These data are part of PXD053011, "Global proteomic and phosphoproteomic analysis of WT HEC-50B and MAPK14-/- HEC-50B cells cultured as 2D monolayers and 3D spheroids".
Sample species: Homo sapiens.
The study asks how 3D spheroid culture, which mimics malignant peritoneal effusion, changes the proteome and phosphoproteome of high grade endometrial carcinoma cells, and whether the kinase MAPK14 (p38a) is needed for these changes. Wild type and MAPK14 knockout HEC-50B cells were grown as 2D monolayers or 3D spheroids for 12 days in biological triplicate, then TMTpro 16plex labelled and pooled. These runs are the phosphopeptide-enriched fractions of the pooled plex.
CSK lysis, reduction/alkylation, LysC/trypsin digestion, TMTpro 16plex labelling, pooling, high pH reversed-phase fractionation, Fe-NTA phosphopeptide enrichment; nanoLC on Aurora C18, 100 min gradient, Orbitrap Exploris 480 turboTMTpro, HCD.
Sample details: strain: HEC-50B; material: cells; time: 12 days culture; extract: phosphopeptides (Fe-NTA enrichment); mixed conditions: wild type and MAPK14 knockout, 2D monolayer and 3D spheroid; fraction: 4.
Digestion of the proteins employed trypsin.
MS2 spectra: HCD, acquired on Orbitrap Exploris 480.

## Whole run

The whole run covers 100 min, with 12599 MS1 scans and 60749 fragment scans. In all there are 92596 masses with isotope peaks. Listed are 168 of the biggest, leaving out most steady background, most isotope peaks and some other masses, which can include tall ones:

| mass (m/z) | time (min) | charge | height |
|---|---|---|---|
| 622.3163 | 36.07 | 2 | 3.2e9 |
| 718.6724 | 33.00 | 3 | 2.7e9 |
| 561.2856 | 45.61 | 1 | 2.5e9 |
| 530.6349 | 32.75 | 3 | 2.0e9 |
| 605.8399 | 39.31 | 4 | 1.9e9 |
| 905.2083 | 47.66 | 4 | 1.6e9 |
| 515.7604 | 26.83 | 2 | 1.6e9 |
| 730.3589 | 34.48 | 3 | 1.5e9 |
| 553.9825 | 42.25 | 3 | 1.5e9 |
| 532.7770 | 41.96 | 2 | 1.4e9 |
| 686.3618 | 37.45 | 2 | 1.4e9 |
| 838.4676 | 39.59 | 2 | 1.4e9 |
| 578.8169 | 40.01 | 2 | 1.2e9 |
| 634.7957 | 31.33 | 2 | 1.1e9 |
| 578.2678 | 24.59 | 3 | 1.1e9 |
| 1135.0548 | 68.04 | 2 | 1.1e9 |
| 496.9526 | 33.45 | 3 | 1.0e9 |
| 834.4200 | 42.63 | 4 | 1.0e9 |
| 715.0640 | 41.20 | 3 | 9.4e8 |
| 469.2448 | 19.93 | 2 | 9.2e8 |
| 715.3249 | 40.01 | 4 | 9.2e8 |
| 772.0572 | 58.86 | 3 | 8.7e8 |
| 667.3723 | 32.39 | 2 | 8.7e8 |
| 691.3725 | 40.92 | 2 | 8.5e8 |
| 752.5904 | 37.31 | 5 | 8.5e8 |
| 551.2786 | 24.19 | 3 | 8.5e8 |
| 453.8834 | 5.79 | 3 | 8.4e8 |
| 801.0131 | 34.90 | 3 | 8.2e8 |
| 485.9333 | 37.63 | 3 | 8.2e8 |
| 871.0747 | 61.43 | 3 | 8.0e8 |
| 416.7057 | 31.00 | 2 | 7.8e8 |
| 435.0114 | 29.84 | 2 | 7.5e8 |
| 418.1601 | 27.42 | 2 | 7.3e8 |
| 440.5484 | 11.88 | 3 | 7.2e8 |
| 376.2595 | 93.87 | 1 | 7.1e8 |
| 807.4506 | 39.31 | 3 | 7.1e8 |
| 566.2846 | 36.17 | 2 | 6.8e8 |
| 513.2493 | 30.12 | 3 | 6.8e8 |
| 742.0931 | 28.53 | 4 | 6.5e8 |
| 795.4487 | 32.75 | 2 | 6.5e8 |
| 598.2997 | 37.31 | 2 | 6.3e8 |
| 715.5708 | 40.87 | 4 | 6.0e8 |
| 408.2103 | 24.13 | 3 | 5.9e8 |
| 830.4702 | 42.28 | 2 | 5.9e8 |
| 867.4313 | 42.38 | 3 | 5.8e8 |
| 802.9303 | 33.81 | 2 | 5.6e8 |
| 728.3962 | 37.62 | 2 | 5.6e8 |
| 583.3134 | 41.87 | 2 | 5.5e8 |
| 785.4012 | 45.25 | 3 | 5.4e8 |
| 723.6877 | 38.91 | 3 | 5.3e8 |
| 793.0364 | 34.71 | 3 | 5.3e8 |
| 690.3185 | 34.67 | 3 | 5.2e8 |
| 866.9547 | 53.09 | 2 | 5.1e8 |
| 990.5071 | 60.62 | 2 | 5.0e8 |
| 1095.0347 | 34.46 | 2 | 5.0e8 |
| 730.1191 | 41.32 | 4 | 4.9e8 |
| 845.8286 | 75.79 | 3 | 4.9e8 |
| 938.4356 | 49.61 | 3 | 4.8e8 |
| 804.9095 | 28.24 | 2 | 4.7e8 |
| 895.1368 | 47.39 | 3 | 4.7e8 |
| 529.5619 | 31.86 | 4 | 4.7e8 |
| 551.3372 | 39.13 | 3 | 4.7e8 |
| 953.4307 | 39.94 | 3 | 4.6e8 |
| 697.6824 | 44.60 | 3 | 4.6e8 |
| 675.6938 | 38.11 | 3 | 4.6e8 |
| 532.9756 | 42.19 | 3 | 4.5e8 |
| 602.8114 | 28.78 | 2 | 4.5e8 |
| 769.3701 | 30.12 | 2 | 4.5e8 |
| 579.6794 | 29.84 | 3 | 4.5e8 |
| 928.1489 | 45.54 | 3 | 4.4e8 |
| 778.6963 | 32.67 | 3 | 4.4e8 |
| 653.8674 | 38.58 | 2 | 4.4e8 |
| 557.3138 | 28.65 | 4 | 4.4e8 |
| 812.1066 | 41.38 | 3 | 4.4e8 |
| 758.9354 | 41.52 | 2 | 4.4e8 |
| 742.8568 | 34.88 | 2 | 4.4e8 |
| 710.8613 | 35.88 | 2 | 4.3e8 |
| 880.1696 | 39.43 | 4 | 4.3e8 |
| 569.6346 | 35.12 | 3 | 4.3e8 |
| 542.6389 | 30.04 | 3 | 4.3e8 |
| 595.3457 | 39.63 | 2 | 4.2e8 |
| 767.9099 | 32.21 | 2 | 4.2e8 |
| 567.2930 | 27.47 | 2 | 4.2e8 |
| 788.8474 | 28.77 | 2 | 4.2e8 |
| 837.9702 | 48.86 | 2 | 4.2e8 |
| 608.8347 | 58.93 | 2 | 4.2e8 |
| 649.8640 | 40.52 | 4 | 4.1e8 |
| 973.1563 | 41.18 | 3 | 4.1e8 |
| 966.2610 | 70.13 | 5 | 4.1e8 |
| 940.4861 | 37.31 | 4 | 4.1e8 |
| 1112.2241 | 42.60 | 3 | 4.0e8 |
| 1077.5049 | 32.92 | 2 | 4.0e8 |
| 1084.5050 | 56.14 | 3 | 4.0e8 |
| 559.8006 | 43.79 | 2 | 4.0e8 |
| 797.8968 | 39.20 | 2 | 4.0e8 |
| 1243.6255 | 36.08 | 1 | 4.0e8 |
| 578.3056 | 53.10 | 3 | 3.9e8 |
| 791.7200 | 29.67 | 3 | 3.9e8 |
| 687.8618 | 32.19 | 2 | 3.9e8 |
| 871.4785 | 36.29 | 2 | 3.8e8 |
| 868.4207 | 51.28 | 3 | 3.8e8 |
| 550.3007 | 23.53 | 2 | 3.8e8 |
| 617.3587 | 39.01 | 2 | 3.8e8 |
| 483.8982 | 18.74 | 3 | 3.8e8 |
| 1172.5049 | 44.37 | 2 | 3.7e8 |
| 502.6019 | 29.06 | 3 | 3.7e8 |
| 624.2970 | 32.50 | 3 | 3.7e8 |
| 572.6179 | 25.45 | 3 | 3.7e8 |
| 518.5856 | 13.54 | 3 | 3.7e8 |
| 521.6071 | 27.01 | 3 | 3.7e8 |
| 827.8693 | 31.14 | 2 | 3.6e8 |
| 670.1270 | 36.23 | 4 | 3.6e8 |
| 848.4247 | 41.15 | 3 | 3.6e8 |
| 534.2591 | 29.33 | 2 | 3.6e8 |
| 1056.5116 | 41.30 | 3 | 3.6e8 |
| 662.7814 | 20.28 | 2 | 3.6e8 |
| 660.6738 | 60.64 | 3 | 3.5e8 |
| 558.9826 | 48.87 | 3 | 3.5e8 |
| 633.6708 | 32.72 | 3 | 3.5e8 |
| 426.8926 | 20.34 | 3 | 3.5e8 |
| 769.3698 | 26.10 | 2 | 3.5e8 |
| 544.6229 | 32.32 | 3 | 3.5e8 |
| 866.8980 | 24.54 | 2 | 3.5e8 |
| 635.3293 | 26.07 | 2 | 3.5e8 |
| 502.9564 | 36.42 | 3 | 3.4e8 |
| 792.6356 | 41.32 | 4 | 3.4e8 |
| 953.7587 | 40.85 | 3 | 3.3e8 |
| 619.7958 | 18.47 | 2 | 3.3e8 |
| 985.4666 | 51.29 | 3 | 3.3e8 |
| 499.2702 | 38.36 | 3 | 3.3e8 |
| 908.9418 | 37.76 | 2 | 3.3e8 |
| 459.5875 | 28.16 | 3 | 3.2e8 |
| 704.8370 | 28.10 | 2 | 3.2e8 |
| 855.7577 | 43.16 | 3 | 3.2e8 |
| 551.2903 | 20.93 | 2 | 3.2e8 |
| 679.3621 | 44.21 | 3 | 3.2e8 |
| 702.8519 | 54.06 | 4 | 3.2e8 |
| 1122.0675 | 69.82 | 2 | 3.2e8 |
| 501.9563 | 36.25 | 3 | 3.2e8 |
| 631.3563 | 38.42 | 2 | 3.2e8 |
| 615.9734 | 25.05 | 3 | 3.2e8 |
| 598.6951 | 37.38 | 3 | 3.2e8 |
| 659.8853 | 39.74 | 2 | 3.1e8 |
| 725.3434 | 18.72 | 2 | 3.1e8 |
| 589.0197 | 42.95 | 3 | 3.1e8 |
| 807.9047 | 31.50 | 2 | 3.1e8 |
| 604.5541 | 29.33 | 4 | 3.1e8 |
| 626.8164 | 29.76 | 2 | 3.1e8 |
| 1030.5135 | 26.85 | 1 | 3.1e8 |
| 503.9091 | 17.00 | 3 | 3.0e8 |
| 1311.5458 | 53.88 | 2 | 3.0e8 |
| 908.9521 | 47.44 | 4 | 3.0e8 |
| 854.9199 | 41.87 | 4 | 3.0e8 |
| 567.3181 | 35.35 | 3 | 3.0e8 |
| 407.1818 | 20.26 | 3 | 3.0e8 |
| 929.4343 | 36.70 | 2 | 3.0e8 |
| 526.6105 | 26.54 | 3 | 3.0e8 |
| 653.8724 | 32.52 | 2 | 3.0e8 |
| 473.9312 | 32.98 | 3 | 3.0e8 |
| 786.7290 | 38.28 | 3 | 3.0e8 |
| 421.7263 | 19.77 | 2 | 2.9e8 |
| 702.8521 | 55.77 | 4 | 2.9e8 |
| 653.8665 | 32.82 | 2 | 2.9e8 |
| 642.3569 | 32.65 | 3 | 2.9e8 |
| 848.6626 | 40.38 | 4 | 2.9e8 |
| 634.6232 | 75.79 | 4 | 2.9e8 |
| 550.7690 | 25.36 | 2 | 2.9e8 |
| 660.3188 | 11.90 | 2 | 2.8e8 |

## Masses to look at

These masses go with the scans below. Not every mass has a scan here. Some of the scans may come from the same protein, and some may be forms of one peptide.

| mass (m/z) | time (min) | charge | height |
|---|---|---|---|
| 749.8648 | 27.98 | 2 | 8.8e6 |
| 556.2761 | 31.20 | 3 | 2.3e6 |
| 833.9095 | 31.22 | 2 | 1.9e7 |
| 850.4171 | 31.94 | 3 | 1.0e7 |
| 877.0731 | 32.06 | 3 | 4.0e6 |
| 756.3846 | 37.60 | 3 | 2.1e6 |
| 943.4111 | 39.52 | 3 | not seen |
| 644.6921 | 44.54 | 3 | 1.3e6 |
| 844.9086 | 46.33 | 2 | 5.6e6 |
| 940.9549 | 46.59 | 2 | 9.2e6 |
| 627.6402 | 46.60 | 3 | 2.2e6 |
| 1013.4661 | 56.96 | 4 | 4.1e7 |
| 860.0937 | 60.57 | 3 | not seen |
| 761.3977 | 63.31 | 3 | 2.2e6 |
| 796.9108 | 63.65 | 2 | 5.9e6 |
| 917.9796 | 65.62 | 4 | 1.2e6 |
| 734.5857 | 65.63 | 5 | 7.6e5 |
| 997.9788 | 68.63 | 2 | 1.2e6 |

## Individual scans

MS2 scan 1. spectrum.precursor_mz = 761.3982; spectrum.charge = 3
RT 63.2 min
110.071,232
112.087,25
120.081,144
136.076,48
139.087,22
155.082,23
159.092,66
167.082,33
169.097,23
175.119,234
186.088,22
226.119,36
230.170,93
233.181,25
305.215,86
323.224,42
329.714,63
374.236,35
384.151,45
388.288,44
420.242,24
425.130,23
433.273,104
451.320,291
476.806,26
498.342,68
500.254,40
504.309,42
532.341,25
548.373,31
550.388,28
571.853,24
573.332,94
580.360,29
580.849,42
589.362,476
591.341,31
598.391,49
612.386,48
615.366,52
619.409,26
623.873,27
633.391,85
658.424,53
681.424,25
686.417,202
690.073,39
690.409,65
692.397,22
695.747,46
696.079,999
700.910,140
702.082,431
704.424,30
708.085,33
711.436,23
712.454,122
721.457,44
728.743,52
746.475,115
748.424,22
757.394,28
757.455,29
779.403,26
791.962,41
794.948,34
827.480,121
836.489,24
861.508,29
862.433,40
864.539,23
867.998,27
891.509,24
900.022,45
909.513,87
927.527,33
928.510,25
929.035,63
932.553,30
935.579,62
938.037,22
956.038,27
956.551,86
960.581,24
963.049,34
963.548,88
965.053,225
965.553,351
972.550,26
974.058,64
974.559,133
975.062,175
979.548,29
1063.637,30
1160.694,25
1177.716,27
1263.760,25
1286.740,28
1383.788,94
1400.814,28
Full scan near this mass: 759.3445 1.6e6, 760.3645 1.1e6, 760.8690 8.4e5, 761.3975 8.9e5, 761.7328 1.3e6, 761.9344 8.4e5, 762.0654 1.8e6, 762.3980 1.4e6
Top candidate: (tmtpro)-QAS(ph)LPGS(ph)PQALRNPLLR (0.99)
Source protein: PDZ domain-containing protein 2 (PDZD2, O15018)
Fragment assignments: y1 = 175.119 | y4 = 498.342 | y5 = 612.386 | y8++ = 476.806 | y10 = 1177.716 | y10++ = 589.362 | b1 = 433.273 | b2 = 504.309 | y7-NH3 = 864.539 | y8-NH3 = 935.579 | y9-NH3 = 1063.637 | y10-NH3 = 1160.694 | y10-NH3++ = 580.849 | y11-H3PO4++ = 623.873 | y13-H3PO4 = 1400.814 | y13-H3PO4++ = 700.910 | y14-H3PO4++ = 757.455 | b3-H3PO4 = 573.332 | b4-H3PO4 = 686.417 | prec-H3PO4+++ = 728.743 | immonium R-NH3 = 112.087 | intact tag = 305.215

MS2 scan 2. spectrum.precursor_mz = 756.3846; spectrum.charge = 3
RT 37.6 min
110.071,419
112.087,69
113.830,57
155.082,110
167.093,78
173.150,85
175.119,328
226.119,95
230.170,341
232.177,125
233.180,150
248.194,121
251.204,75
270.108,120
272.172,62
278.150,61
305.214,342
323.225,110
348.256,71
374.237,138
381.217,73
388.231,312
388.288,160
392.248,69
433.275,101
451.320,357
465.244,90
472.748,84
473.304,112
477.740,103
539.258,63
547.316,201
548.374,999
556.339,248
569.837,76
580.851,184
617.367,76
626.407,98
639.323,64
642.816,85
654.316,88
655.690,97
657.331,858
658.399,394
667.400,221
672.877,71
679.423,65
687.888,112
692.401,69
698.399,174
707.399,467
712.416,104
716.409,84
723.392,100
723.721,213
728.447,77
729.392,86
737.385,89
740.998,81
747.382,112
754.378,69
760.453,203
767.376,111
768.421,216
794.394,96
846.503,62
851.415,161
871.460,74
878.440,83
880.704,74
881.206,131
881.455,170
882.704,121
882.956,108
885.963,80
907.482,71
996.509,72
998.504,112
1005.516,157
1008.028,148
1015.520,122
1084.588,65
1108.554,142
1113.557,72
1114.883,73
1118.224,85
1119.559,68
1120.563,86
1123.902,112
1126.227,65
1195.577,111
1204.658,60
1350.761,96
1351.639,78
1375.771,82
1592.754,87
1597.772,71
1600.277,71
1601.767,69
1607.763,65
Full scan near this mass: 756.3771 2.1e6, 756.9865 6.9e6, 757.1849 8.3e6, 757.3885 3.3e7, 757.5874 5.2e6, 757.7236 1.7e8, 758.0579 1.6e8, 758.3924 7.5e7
Top candidate: (tmtpro)-RSSGS(ph)IVSGSLGHPGDAAAR at M+1 (0.80); else (tmtpro)-RS(ph)SGSIVSGSLGHPGDAAAR at M+1 (0.05); else (tmtpro)-RSS(ph)GSIVSGSLGHPGDAAAR at M+1 (0.05)
Too few site-determining ions to place the modification firmly.
Source protein: PDZ domain-containing protein 2 (PDZD2, O15018)
Fragment assignments (first sequence): y1 = 175.119 | y4 = 388.231 | y7 = 657.331 | y8 = 794.394 | y9 = 851.415 | y12 = 1108.554 | y13 = 1195.577 | b4 = 692.401 | y7-H2O = 639.323 | b3-H2O = 617.367 | b5-H3PO4++ = 381.217 | b6-H2O++ = 477.740 | b10-H3PO4 = 1204.658 | b10-H2O++ = 642.816 | b12-H3PO4++ = 687.888 | prec-H3PO4+++ = 723.392 | int(PGD) = 270.108 | immonium H = 110.071 | immonium R-NH3 = 112.087 | intact tag = 305.214 | prec-H3PO4+++ iso1 = 723.721

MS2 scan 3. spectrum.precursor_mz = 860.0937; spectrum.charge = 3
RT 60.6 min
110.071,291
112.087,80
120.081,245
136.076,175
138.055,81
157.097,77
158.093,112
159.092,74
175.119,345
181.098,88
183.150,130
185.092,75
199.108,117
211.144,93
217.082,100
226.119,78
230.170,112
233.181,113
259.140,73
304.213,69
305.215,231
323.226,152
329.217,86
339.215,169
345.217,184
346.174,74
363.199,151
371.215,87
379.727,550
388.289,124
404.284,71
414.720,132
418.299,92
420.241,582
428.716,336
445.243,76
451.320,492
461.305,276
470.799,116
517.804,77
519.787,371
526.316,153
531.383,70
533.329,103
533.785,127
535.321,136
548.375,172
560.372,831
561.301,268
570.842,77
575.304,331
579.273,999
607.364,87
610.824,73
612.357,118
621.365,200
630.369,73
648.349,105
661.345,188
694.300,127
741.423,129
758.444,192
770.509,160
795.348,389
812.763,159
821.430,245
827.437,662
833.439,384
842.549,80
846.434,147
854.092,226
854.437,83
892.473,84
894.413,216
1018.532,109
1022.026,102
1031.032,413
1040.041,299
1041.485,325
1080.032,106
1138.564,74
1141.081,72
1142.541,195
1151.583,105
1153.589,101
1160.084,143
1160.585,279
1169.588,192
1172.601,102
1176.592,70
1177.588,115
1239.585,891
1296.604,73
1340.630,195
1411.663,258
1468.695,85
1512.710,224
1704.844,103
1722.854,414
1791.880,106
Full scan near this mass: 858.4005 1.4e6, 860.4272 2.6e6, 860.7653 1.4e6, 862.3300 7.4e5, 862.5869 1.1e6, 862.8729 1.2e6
Top candidate: (tmtpro)-DLRS(ph)PLTATPTFVTDSESTR (0.99)
Source protein: Nuclear receptor subfamily 2 group C member 1 (NR2C1, P13056)
Fragment assignments: y1 = 175.119 | y3 = 363.199 | y5 = 579.273 | y6 = 694.300 | y7 = 795.348 | y8 = 894.413 | y9 = 1041.485 | y10 = 1142.541 | y11 = 1239.585 | y12 = 1340.630 | y13 = 1411.663 | y14 = 1512.710 | y16 = 1722.854 | y19++ = 1080.032 | b1 = 420.241 | b2 = 533.329 | b3++ = 345.217 | b4++ = 428.716 | b6++ = 533.785 | b13++ = 892.473 | y1-NH3 = 158.093 | y2-NH3 = 259.140 | y3-NH3 = 346.174 | y16-H2O = 1704.844 | y17-H3PO4 = 1791.880 | y19-H3PO4++ = 1031.032 | b4-H3PO4 = 758.444 | b4-H3PO4++ = 379.727 | b7-H3PO4++ = 535.321 | b7-H2O++ = 575.304 | b8-H3PO4++ = 570.842 | b8-H2O++ = 610.824 | b9-H3PO4++ = 621.365 | b9-H2O++ = 661.345 | b19-H3PO4++ = 1153.589 | prec-H3PO4+++ = 827.437 | prec-H2O+++ = 854.092 | int(TP-H2O) = 181.098 | int(PL-CO) = 183.150 | int(TP) = 199.108 | int(PL) = 211.144 | int(TD) = 217.082 | int(PTFV) = 445.243 | immonium R-NH3 = 112.087 | immonium F = 120.081 | intact tag = 305.215

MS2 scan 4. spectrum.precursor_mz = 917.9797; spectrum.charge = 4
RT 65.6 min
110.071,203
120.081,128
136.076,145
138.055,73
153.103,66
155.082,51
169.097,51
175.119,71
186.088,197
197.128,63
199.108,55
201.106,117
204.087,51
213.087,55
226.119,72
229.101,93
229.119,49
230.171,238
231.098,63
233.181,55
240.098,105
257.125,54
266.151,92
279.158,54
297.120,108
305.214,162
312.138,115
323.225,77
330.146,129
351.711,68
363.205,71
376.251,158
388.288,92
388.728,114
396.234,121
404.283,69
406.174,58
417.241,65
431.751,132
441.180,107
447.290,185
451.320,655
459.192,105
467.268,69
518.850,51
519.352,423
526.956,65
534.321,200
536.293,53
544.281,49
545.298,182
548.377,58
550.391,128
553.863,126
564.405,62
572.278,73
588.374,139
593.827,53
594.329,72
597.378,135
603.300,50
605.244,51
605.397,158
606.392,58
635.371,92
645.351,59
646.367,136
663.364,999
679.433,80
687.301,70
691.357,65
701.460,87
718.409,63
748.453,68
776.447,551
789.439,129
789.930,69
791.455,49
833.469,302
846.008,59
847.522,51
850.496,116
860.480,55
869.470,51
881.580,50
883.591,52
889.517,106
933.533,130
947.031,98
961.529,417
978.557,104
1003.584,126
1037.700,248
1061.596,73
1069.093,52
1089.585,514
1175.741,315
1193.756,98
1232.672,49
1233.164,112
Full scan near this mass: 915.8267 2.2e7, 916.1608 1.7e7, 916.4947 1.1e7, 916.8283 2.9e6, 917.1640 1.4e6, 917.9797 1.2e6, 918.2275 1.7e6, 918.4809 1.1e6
Top candidate: (tmtpro)-AASELGQQPMTELDSSSDLISS(ph)PGK(tmtpro)K(tmtpro) (0.98)
Source protein: PDZ domain-containing protein 2 (PDZD2, O15018)
Fragment assignments: y1 = 451.320 | y4 = 1037.700 | y4++ = 519.352 | y6++ = 646.367 | y10++ = 860.480 | b1 = 376.251 | b2 = 447.290 | b3 = 534.321 | b4 = 663.364 | b5 = 776.447 | b6 = 833.469 | b7 = 961.529 | b8 = 1089.585 | y5-H3PO4++ = 553.863 | y6-H3PO4 = 1193.756 | y6-H3PO4++ = 597.378 | b4-H2O = 645.351 | a4 = 635.371 | a5 = 748.453 | a7 = 933.533 | a8 = 1061.596 | int(PG) = 155.082 | int(GQ) = 186.088 | int(PM-CO) = 201.106 | int(TE-H2O) = 213.087 | int(QP) = 226.119 | int(PM) = 229.101 | int(LD) = 229.119 | int(TE) = 231.098 | int(QQ) = 257.125 | int(PMT-H2O) = 312.138 | int(PMT) = 330.146 | int(PMTE) = 459.192 | int(PMTEL) = 572.278 | int(PMTELD) = 687.301 | intact tag = 305.214

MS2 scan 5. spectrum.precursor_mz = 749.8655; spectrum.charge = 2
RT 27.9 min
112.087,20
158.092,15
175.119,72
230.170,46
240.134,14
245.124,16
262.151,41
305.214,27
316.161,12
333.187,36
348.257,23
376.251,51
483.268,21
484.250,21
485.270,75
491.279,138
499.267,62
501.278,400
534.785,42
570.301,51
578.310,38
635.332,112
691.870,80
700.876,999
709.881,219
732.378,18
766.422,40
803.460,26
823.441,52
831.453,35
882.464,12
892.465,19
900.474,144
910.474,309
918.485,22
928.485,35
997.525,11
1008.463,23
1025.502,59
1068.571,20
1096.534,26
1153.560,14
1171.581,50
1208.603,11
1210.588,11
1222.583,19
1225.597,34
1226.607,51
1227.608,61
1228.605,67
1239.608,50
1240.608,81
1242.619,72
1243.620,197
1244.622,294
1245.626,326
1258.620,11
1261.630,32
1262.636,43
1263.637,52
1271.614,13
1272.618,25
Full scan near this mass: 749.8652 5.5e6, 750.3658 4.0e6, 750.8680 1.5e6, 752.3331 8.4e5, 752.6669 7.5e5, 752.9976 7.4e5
Top candidate: (tmtpro)-ADSGPVS(ph)PAASR (0.99)
Source protein: PDZ domain-containing protein 2 (PDZD2, O15018)
Fragment assignments: y1 = 175.119 | y2 = 262.151 | y3 = 333.187 | y5 = 501.278 | b1 = 376.251 | b2 = 491.279 | b3 = 578.310 | b4 = 635.332 | b5 = 732.378 | b6 = 831.453 | y1-NH3 = 158.092 | y2-NH3 = 245.124 | y3-NH3 = 316.161 | y5-H2O = 483.268 | y5-NH3 = 484.250 | y6-H3PO4 = 570.301 | y8-H3PO4 = 766.422 | y9-H3PO4 = 823.441 | y10-H3PO4 = 910.474 | y11-H3PO4 = 1025.502 | b7-H3PO4 = 900.474 | b8-H3PO4 = 997.525 | b9-H3PO4 = 1068.571 | a1 = 348.257 | a6 = 803.460 | prec-H3PO4++ = 700.876 | int(PAA) = 240.134 | immonium R-NH3 = 112.087 | intact tag = 305.214

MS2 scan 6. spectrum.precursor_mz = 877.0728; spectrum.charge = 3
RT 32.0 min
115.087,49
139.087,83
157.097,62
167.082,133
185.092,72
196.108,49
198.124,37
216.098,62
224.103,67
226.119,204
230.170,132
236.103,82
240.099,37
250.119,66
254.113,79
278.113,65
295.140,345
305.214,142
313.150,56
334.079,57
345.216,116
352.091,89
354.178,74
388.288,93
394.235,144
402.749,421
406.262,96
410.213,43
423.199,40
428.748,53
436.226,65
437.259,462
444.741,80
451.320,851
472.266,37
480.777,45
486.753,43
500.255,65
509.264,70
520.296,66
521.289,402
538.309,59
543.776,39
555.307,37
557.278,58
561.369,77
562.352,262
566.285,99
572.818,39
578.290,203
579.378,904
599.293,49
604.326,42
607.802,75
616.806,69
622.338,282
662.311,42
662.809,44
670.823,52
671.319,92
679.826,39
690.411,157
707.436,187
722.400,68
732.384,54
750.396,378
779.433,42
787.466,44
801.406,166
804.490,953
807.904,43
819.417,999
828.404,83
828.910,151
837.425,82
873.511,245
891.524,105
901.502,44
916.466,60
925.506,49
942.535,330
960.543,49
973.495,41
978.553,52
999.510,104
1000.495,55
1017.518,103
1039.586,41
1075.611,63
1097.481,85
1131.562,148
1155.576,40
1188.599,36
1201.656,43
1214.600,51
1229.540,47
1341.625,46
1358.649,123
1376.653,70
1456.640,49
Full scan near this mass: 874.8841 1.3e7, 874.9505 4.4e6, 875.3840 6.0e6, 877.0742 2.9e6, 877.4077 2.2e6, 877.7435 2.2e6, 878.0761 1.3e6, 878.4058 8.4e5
Top candidate: (tmtpro)-TDTQS(ph)PTNTGS(ph)PSSPQQK(tmtpro) (0.70); else (tmtpro)-TDTQS(ph)PTNTGSPSS(ph)PQQK(tmtpro) (0.20); else (tmtpro)-TDTQS(ph)PTNTGSPS(ph)SPQQK(tmtpro) (0.05)
Too few site-determining ions to place the modification firmly.
Source protein: PDZ domain-containing protein 2 (PDZD2, O15018)
Fragment assignments (first sequence): y1 = 451.320 | y2 = 579.378 | y3 = 707.436 | y4 = 804.490 | y4++ = 402.749 | y5 = 891.524 | y6 = 978.553 | y7 = 1075.611 | y7++ = 538.309 | b1 = 406.262 | b2 = 521.289 | b3 = 622.338 | b4 = 750.396 | b8 = 1229.540 | y2-H2O = 561.369 | y2-NH3 = 562.352 | y3-NH3 = 690.411 | y4-NH3 = 787.466 | y4-NH3++ = 394.235 | y5-H2O = 873.511 | y5-H2O++ = 437.259 | y6-H2O = 960.543 | y6-H2O++ = 480.777 | y8-H3PO4++ = 572.818 | y9-H3PO4 = 1201.656 | b3-H2O = 604.326 | b4-H2O = 732.384 | b5-H3PO4 = 819.417 | b6-H3PO4 = 916.466 | b7-H3PO4 = 1017.518 | b7-H2O = 1097.481 | b8-H3PO4 = 1131.562 | b11-H3PO4 = 1456.640 | a4 = 722.400 | int(PS-CO) = 157.097 | int(PS-H2O) = 167.082 | int(PS) = 185.092 | int(PQ-CO) = 198.124 | int(TN) = 216.098 | int(PQ) = 226.119 | int(PTN-H2O) = 295.140 | int(PTN) = 313.150 | int(S(ph)PS-H2O) = 334.079 | int(S(ph)PS) = 352.091 | int(PQQ) = 354.178 | intact tag = 305.214

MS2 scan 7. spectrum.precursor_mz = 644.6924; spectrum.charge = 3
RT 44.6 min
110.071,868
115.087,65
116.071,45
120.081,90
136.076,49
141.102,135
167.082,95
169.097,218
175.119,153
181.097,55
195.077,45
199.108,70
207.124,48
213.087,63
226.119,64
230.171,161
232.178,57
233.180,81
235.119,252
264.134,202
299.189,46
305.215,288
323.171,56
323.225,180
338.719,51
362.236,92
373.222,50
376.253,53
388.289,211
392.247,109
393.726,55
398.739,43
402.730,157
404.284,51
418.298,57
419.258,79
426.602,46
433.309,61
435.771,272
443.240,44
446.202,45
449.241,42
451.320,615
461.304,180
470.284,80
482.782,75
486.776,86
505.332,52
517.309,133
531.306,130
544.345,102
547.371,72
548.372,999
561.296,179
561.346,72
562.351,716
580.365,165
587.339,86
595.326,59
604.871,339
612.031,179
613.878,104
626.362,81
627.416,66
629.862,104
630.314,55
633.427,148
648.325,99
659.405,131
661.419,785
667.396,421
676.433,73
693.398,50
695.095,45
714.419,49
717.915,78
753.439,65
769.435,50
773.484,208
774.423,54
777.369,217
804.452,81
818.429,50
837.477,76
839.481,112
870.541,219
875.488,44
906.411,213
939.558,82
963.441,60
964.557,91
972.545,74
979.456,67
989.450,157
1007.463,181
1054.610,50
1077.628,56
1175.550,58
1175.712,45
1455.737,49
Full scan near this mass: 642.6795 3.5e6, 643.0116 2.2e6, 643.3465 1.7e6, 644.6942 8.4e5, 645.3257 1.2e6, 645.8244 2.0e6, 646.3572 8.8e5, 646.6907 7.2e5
Top candidate: (tmtpro)-GVTVPHS(ph)PPQPK(tmtpro) (0.99)
Source protein: PDZ domain-containing protein 2 (PDZD2, O15018)
Fragment assignments: y1 = 451.320 | y2 = 548.372 | y3 = 676.433 | y3++ = 338.719 | y4 = 773.484 | y5 = 870.541 | y5++ = 435.771 | b1 = 362.236 | b2 = 461.304 | b3 = 562.351 | b4 = 661.419 | y3-NH3 = 659.405 | y6-H3PO4 = 939.558 | y6-H3PO4++ = 470.284 | y8-H3PO4++ = 587.339 | b3-H2O = 544.345 | b7-H3PO4 = 964.557 | b7-H3PO4++ = 482.782 | b8-H3PO4++ = 531.306 | a2 = 433.309 | a4 = 633.427 | prec-H3PO4+++ = 612.031 | int(PH-CO) = 207.124 | int(PQ) = 226.119 | int(PH) = 235.119 | int(PPQ) = 323.171 | immonium H = 110.071 | intact tag = 305.215

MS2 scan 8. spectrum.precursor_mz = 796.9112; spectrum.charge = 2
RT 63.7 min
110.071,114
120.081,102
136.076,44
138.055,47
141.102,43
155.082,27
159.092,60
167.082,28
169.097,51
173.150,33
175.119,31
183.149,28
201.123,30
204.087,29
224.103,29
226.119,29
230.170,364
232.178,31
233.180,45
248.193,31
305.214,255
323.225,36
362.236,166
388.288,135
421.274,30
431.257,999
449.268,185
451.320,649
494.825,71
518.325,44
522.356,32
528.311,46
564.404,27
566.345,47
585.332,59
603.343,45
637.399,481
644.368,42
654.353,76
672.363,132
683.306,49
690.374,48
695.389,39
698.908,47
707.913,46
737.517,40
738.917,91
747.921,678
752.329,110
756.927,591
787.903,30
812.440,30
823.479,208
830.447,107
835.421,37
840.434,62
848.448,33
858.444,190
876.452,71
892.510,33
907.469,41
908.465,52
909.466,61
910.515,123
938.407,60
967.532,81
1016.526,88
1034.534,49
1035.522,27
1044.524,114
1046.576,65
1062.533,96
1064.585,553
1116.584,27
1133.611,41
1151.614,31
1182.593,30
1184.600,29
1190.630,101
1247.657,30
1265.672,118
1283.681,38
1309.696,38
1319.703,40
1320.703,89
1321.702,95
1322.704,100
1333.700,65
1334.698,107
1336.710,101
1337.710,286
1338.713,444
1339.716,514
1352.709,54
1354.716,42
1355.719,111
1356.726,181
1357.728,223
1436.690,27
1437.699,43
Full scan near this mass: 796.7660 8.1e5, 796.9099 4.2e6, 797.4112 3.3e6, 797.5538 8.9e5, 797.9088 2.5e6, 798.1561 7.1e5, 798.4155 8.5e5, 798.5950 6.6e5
Top candidate: (tmtpro)-GS(ph)PGSWWK(tmtpro) (0.99)
Source protein: PDZ domain-containing protein 2 (PDZD2, O15018)
Fragment assignments: y1 = 451.320 | y2 = 637.399 | y3 = 823.479 | y4 = 910.515 | y5 = 967.532 | y6 = 1064.585 | b1 = 362.236 | b4 = 683.306 | y6-H2O = 1046.576 | y7-H3PO4 = 1133.611 | b2-H3PO4 = 431.257 | b3-H3PO4 = 528.311 | b4-H3PO4 = 585.332 | b5-H3PO4 = 672.363 | b5-H2O = 752.329 | b6-H3PO4 = 858.444 | b6-H2O = 938.407 | b7-H3PO4 = 1044.524 | prec-H3PO4++ = 747.921 | prec-H2O++ = 787.903 | int(PG) = 155.082 | immonium W = 159.092 | intact tag = 305.214

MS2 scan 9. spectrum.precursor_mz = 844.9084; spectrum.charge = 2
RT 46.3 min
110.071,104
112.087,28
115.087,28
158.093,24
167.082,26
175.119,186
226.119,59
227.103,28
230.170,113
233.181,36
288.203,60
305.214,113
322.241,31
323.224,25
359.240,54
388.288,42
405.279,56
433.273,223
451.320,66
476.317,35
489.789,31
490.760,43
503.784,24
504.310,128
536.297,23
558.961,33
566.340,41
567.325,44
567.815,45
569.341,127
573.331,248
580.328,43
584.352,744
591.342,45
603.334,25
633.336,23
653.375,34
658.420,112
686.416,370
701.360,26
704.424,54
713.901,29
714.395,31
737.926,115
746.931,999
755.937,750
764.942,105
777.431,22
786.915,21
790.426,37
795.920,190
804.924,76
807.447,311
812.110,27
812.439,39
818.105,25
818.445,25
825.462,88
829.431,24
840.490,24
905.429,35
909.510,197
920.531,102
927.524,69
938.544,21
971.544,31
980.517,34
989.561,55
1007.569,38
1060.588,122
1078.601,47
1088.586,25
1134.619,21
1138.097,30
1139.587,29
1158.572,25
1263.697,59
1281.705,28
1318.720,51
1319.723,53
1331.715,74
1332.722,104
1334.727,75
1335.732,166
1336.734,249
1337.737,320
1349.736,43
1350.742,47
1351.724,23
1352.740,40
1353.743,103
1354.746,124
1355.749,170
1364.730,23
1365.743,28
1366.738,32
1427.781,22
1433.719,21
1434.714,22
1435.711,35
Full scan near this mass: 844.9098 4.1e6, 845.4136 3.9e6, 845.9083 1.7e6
Against scan 1, the neutral mass is about 593.37 Da lighter. Shared peaks include scan 1's b1, b2 and y1. Shifted by that mass: scan 1's y10 to 584.352 (y5 here).
Top candidate: (tmtpro)-QAS(ph)LPGS(ph)PQALR (0.99)
Source protein: PDZ domain-containing protein 2 (PDZD2, O15018)
Fragment assignments: y1 = 175.119 | y2 = 288.203 | y3 = 359.240 | y5 = 584.352 | y8 = 905.429 | b1 = 433.273 | b2 = 504.310 | y1-NH3 = 158.093 | y5-NH3 = 567.325 | y6-H3PO4 = 653.375 | y8-H3PO4 = 807.447 | y9-H3PO4 = 920.531 | y11-H3PO4 = 1158.572 | b3-H3PO4 = 573.331 | b4-H3PO4 = 686.416 | b6-H3PO4 = 840.490 | a1 = 405.279 | a2 = 476.317 | prec-H3PO4++ = 795.920 | immonium R-NH3 = 112.087 | intact tag = 305.214

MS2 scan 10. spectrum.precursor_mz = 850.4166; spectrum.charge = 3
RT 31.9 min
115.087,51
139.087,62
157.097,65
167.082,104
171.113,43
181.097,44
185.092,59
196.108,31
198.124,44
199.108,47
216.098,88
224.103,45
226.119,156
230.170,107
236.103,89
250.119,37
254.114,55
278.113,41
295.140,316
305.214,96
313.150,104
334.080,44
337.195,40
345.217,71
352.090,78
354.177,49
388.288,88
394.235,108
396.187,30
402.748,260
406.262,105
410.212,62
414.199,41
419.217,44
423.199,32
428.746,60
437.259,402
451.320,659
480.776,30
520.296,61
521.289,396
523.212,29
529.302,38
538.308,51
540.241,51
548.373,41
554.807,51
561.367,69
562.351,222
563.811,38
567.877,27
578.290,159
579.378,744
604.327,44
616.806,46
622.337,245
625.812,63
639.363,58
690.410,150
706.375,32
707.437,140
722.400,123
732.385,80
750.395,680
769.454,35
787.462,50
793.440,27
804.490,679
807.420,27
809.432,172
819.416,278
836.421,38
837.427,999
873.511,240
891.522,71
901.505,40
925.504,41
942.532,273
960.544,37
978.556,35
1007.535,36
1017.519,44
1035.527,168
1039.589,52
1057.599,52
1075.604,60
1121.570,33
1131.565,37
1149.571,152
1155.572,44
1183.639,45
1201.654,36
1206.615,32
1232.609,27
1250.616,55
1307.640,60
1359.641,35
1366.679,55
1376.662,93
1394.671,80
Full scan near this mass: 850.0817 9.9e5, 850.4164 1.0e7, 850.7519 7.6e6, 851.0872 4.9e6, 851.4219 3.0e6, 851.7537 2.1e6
Top candidate: (tmtpro)-TDTQSPTNTGSPSS(ph)PQQK(tmtpro) (0.60); else (tmtpro)-TDTQSPTNTGSPS(ph)SPQQK(tmtpro) (0.30); else (tmtpro)-TDTQSPTNTGS(ph)PSSPQQK(tmtpro) (0.05)
Too few site-determining ions to place the modification firmly.
Source protein: PDZ domain-containing protein 2 (PDZD2, O15018)
Fragment assignments (first sequence): y1 = 451.320 | y2 = 579.378 | y3 = 707.437 | y4 = 804.490 | y4++ = 402.748 | y7 = 1155.572 | y7++ = 578.290 | b1 = 406.262 | b2 = 521.289 | b3 = 622.337 | b4 = 750.395 | b5 = 837.427 | b7 = 1035.527 | b8 = 1149.571 | b9 = 1250.616 | b10 = 1307.640 | b11 = 1394.671 | y2-H2O = 561.367 | y2-NH3 = 562.351 | y3-NH3 = 690.410 | y4-NH3 = 787.462 | y4-NH3++ = 394.235 | y5-H3PO4 = 873.511 | y5-H3PO4++ = 437.259 | y6-H3PO4 = 960.544 | y6-H3PO4++ = 480.776 | y7-H3PO4 = 1057.599 | y7-H3PO4++ = 529.302 | y9-H3PO4 = 1201.654 | b3-H2O = 604.327 | b4-H2O = 732.385 | b5-H2O = 819.416 | b7-H2O = 1017.519 | b8-H2O = 1131.565 | b9-H2O = 1232.609 | b11-H2O = 1376.662 | a4 = 722.400 | a5 = 809.432 | a7 = 1007.535 | a8 = 1121.570 | a11 = 1366.679 | int(SP-CO) = 157.097 | int(SP-H2O) = 167.082 | int(PT-CO) = 171.113 | int(PT-H2O) = 181.097 | int(SP) = 185.092 | int(PQ-CO) = 198.124 | int(PT) = 199.108 | int(QS) = 216.098 | int(PQ) = 226.119 | int(QSP-H2O) = 295.140 | int(QSP) = 313.150 | int(PSS(ph)-H2O) = 334.080 | int(PSS(ph)) = 352.090 | int(PQQ) = 354.177 | int(TQSP) = 414.199 | intact tag = 305.214

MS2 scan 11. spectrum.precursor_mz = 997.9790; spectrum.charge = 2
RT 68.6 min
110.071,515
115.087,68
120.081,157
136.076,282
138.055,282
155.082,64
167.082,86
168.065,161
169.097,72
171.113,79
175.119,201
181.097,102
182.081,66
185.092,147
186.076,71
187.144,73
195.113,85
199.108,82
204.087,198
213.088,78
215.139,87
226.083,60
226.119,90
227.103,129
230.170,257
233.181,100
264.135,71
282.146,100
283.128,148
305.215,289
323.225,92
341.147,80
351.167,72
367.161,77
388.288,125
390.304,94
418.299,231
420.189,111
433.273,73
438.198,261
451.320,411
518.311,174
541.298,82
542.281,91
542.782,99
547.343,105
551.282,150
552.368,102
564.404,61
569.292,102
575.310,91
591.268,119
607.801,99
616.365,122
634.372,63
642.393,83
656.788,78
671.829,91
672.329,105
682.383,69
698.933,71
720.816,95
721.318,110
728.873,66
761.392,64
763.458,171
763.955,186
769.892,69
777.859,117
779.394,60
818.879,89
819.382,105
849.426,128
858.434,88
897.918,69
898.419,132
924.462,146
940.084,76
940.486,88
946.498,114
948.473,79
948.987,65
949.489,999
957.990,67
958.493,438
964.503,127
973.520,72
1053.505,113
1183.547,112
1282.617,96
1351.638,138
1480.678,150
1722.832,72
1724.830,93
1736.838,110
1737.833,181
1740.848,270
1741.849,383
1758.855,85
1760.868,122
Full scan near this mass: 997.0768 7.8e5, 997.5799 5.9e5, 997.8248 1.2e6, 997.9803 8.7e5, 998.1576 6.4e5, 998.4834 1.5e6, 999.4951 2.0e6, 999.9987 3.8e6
Top candidate: (tmtpro)-LES(ph)VEEYNELMVR (0.90)
Source protein: PDZ domain-containing protein 2 (PDZD2, O15018)
Fragment assignments: y1 = 175.119 | y4 = 518.311 | y6 = 761.392 | y7 = 924.462 | y8 = 1053.505 | b1 = 418.299 | b2 = 547.343 | b3-H3PO4 = 616.365 | b6-H3PO4 = 973.520 | a1 = 390.304 | prec-H3PO4++ = 948.987 | immonium Y = 136.076 | intact tag = 305.215

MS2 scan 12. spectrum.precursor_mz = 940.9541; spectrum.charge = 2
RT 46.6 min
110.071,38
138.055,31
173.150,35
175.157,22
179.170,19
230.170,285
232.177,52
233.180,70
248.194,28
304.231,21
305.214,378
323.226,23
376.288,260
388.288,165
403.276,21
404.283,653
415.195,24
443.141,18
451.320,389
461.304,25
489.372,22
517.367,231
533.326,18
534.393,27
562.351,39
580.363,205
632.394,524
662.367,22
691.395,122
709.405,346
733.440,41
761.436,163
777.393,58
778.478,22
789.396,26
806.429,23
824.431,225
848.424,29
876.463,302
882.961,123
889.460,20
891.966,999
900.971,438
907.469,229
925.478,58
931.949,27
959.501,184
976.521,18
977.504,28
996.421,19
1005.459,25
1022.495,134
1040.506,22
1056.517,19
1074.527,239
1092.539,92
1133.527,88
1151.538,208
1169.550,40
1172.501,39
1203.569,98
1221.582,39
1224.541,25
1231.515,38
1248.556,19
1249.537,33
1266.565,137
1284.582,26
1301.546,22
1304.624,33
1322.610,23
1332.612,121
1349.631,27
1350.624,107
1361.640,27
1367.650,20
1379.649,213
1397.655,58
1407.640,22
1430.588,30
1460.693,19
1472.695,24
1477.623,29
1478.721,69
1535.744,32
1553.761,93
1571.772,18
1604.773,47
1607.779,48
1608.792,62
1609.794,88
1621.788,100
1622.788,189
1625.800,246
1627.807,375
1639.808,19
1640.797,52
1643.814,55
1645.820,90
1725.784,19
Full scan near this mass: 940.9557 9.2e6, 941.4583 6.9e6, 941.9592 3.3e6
Top candidate: (tmtpro)-VLDEDT(ph)DEEK(tmtpro) (0.99)
Source protein: Rab GTPase-activating protein 1 (RABGAP1, Q9Y3P9)
Fragment assignments: y1 = 451.320 | y2 = 580.363 | y3 = 709.405 | y4 = 824.431 | y9 = 1477.623 | b1 = 404.283 | b2 = 517.367 | b3 = 632.394 | b4 = 761.436 | b5 = 876.463 | b7 = 1172.501 | b8 = 1301.546 | b9 = 1430.588 | y2-H2O = 562.351 | y3-H2O = 691.395 | y4-H2O = 806.429 | y5-H3PO4 = 907.469 | y6-H3PO4 = 1022.495 | y7-H3PO4 = 1151.538 | y7-H2O = 1231.515 | y8-H3PO4 = 1266.565 | y9-H3PO4 = 1379.649 | b6-H3PO4 = 959.501 | b7-H3PO4 = 1074.527 | b8-H3PO4 = 1203.569 | b9-H3PO4 = 1332.612 | a1 = 376.288 | a2 = 489.372 | a4 = 733.440 | prec-H3PO4++ = 891.966 | prec-H2O++ = 931.949 | intact tag = 305.214

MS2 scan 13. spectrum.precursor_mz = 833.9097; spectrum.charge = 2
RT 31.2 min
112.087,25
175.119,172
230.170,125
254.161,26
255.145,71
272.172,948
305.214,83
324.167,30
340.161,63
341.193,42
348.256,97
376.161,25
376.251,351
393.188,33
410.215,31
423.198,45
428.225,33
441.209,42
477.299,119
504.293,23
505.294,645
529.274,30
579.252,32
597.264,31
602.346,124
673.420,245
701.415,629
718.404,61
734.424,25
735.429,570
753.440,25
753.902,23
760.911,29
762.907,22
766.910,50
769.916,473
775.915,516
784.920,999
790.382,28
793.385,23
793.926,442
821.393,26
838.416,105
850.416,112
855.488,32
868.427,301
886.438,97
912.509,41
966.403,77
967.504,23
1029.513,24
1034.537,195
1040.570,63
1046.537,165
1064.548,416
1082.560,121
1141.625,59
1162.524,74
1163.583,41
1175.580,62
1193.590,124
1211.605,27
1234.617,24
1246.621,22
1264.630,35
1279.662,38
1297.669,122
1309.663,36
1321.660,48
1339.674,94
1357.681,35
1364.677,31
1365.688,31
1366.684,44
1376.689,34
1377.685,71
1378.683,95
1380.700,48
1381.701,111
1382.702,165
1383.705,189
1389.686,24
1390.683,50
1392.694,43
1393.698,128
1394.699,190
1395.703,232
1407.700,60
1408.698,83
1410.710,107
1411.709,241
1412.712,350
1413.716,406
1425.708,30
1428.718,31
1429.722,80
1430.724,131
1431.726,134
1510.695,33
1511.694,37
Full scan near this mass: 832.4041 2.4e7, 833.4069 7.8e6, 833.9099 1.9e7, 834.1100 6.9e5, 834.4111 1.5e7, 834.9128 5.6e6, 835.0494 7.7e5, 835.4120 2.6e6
Top candidate: (tmtpro)-AEPVPGGQTSS(ph)PR (0.98)
Source protein: PDZ domain-containing protein 2 (PDZD2, O15018)
Fragment assignments: y1 = 175.119 | y2 = 272.172 | y9 = 966.403 | y11 = 1162.524 | b1 = 376.251 | b2 = 505.294 | b3 = 602.346 | b4 = 701.415 | b6 = 855.488 | b7 = 912.509 | b8 = 1040.570 | b9 = 1141.625 | y2-H2O = 254.161 | y2-NH3 = 255.145 | y3-H3PO4 = 341.193 | y4-H3PO4 = 428.225 | y5-H3PO4 = 529.274 | y9-H3PO4 = 868.427 | y10-H3PO4 = 967.504 | y11-H3PO4 = 1064.548 | y12-H3PO4 = 1193.590 | b11-H3PO4 = 1297.669 | a1 = 348.256 | a2 = 477.299 | a4 = 673.420 | prec-H3PO4++ = 784.920 | int(PGGQ) = 340.161 | int(PGGQT) = 441.209 | immonium R-NH3 = 112.087 | intact tag = 305.214

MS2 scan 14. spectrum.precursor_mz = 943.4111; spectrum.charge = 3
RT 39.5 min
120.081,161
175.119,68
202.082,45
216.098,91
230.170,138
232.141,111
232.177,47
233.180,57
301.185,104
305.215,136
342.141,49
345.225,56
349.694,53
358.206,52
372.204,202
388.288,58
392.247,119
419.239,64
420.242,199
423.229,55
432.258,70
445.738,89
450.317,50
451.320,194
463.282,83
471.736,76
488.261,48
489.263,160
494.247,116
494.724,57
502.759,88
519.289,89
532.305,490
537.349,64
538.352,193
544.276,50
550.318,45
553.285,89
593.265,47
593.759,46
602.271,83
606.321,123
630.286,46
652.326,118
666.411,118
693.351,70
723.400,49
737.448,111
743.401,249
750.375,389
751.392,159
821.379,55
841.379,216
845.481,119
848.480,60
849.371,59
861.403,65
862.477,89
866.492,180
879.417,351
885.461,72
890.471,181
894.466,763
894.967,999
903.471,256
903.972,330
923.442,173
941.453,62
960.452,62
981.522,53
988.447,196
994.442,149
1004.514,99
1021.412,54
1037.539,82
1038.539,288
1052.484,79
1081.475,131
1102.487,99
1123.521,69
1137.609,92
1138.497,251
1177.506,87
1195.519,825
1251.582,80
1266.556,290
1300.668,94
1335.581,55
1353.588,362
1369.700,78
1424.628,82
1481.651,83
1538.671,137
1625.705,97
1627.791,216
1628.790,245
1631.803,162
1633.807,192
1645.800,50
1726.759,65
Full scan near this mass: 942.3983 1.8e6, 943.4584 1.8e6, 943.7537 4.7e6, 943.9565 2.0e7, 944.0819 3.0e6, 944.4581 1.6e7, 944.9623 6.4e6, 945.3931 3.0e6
Top candidate: (tmtpro)-SAS(ph)PNFNTSGGASAGGSDEGSSSSLGR (0.99)
Source protein: PDZ domain-containing protein 2 (PDZD2, O15018)
Fragment assignments: y1 = 175.119 | y2 = 232.141 | y3 = 345.225 | y4 = 432.258 | y5 = 519.289 | y6 = 606.321 | y7 = 693.351 | y8 = 750.375 | y9 = 879.417 | y10 = 994.442 | y11 = 1081.475 | y12 = 1138.497 | y13 = 1195.519 | y14 = 1266.556 | y15 = 1353.588 | y16 = 1424.628 | y17 = 1481.651 | y18 = 1538.671 | y19 = 1625.705 | y20 = 1726.759 | b1 = 392.247 | b2 = 463.282 | b3 = 630.286 | b5 = 841.379 | b6 = 988.447 | b7 = 1102.487 | y9-H2O = 861.403 | y13-H2O = 1177.506 | y15-H2O = 1335.581 | b3-H3PO4 = 532.305 | b5-H3PO4 = 743.401 | b6-H3PO4 = 890.471 | b7-H3PO4 = 1004.514 | a6 = 960.452 | int(SGG) = 202.082 | int(NT) = 216.098 | immonium F = 120.081 | intact tag = 305.215

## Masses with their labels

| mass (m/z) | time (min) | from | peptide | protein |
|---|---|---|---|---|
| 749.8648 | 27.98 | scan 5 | (tmtpro)-ADSGPVS(ph)PAASR | PDZD2 |
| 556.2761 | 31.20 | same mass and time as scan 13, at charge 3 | (tmtpro)-AEPVPGGQTSS(ph)PR | PDZD2 |
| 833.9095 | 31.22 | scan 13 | (tmtpro)-AEPVPGGQTSS(ph)PR | PDZD2 |
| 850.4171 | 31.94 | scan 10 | (tmtpro)-TDTQSPTNTGSPSS(ph)PQQK(tmtpro) (site uncertain) | PDZD2 |
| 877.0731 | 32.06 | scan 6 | (tmtpro)-TDTQS(ph)PTNTGS(ph)PSSPQQK(tmtpro) (site uncertain) | PDZD2 |
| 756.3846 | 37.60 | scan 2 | (tmtpro)-RSSGS(ph)IVSGSLGHPGDAAAR at M+1 (site uncertain) | PDZD2 |
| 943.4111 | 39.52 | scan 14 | (tmtpro)-SAS(ph)PNFNTSGGASAGGSDEGSSSSLGR | PDZD2 |
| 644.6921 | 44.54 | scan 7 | (tmtpro)-GVTVPHS(ph)PPQPK(tmtpro) | PDZD2 |
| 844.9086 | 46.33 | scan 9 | (tmtpro)-QAS(ph)LPGS(ph)PQALR | PDZD2 |
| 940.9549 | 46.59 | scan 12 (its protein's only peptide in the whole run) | (tmtpro)-VLDEDT(ph)DEEK(tmtpro) | RABGAP1 (rests on one peptide) |
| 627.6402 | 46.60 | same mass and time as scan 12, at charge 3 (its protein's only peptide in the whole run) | (tmtpro)-VLDEDT(ph)DEEK(tmtpro) | RABGAP1 (rests on one peptide) |
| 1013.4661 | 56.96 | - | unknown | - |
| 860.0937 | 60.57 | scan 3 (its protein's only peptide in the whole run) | (tmtpro)-DLRS(ph)PLTATPTFVTDSESTR | NR2C1 (rests on one peptide) |
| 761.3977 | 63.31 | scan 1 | (tmtpro)-QAS(ph)LPGS(ph)PQALRNPLLR | PDZD2 |
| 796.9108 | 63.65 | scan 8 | (tmtpro)-GS(ph)PGSWWK(tmtpro) | PDZD2 |
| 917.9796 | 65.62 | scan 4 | (tmtpro)-AASELGQQPMTELDSSSDLISS(ph)PGK(tmtpro)K(tmtpro) | PDZD2 |
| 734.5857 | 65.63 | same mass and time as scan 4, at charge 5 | (tmtpro)-AASELGQQPMTELDSSSDLISS(ph)PGK(tmtpro)K(tmtpro) | PDZD2 |
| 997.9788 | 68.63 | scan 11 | (tmtpro)-LES(ph)VEEYNELMVR | PDZD2 |

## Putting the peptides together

- Scans 1, 2, 4, 5, 6, 7, 8, 9, 10, 11, 13 and 14: 11 peptides of PDZ domain-containing protein 2 (PDZD2, O15018). These scans cover residues 512-524, 690-716, 942-958, 1068-1075, 1093-1110, 1217-1242, 1472-1484, 1844-1855, 2031-2042 and 2372-2391 of its 2839 residues.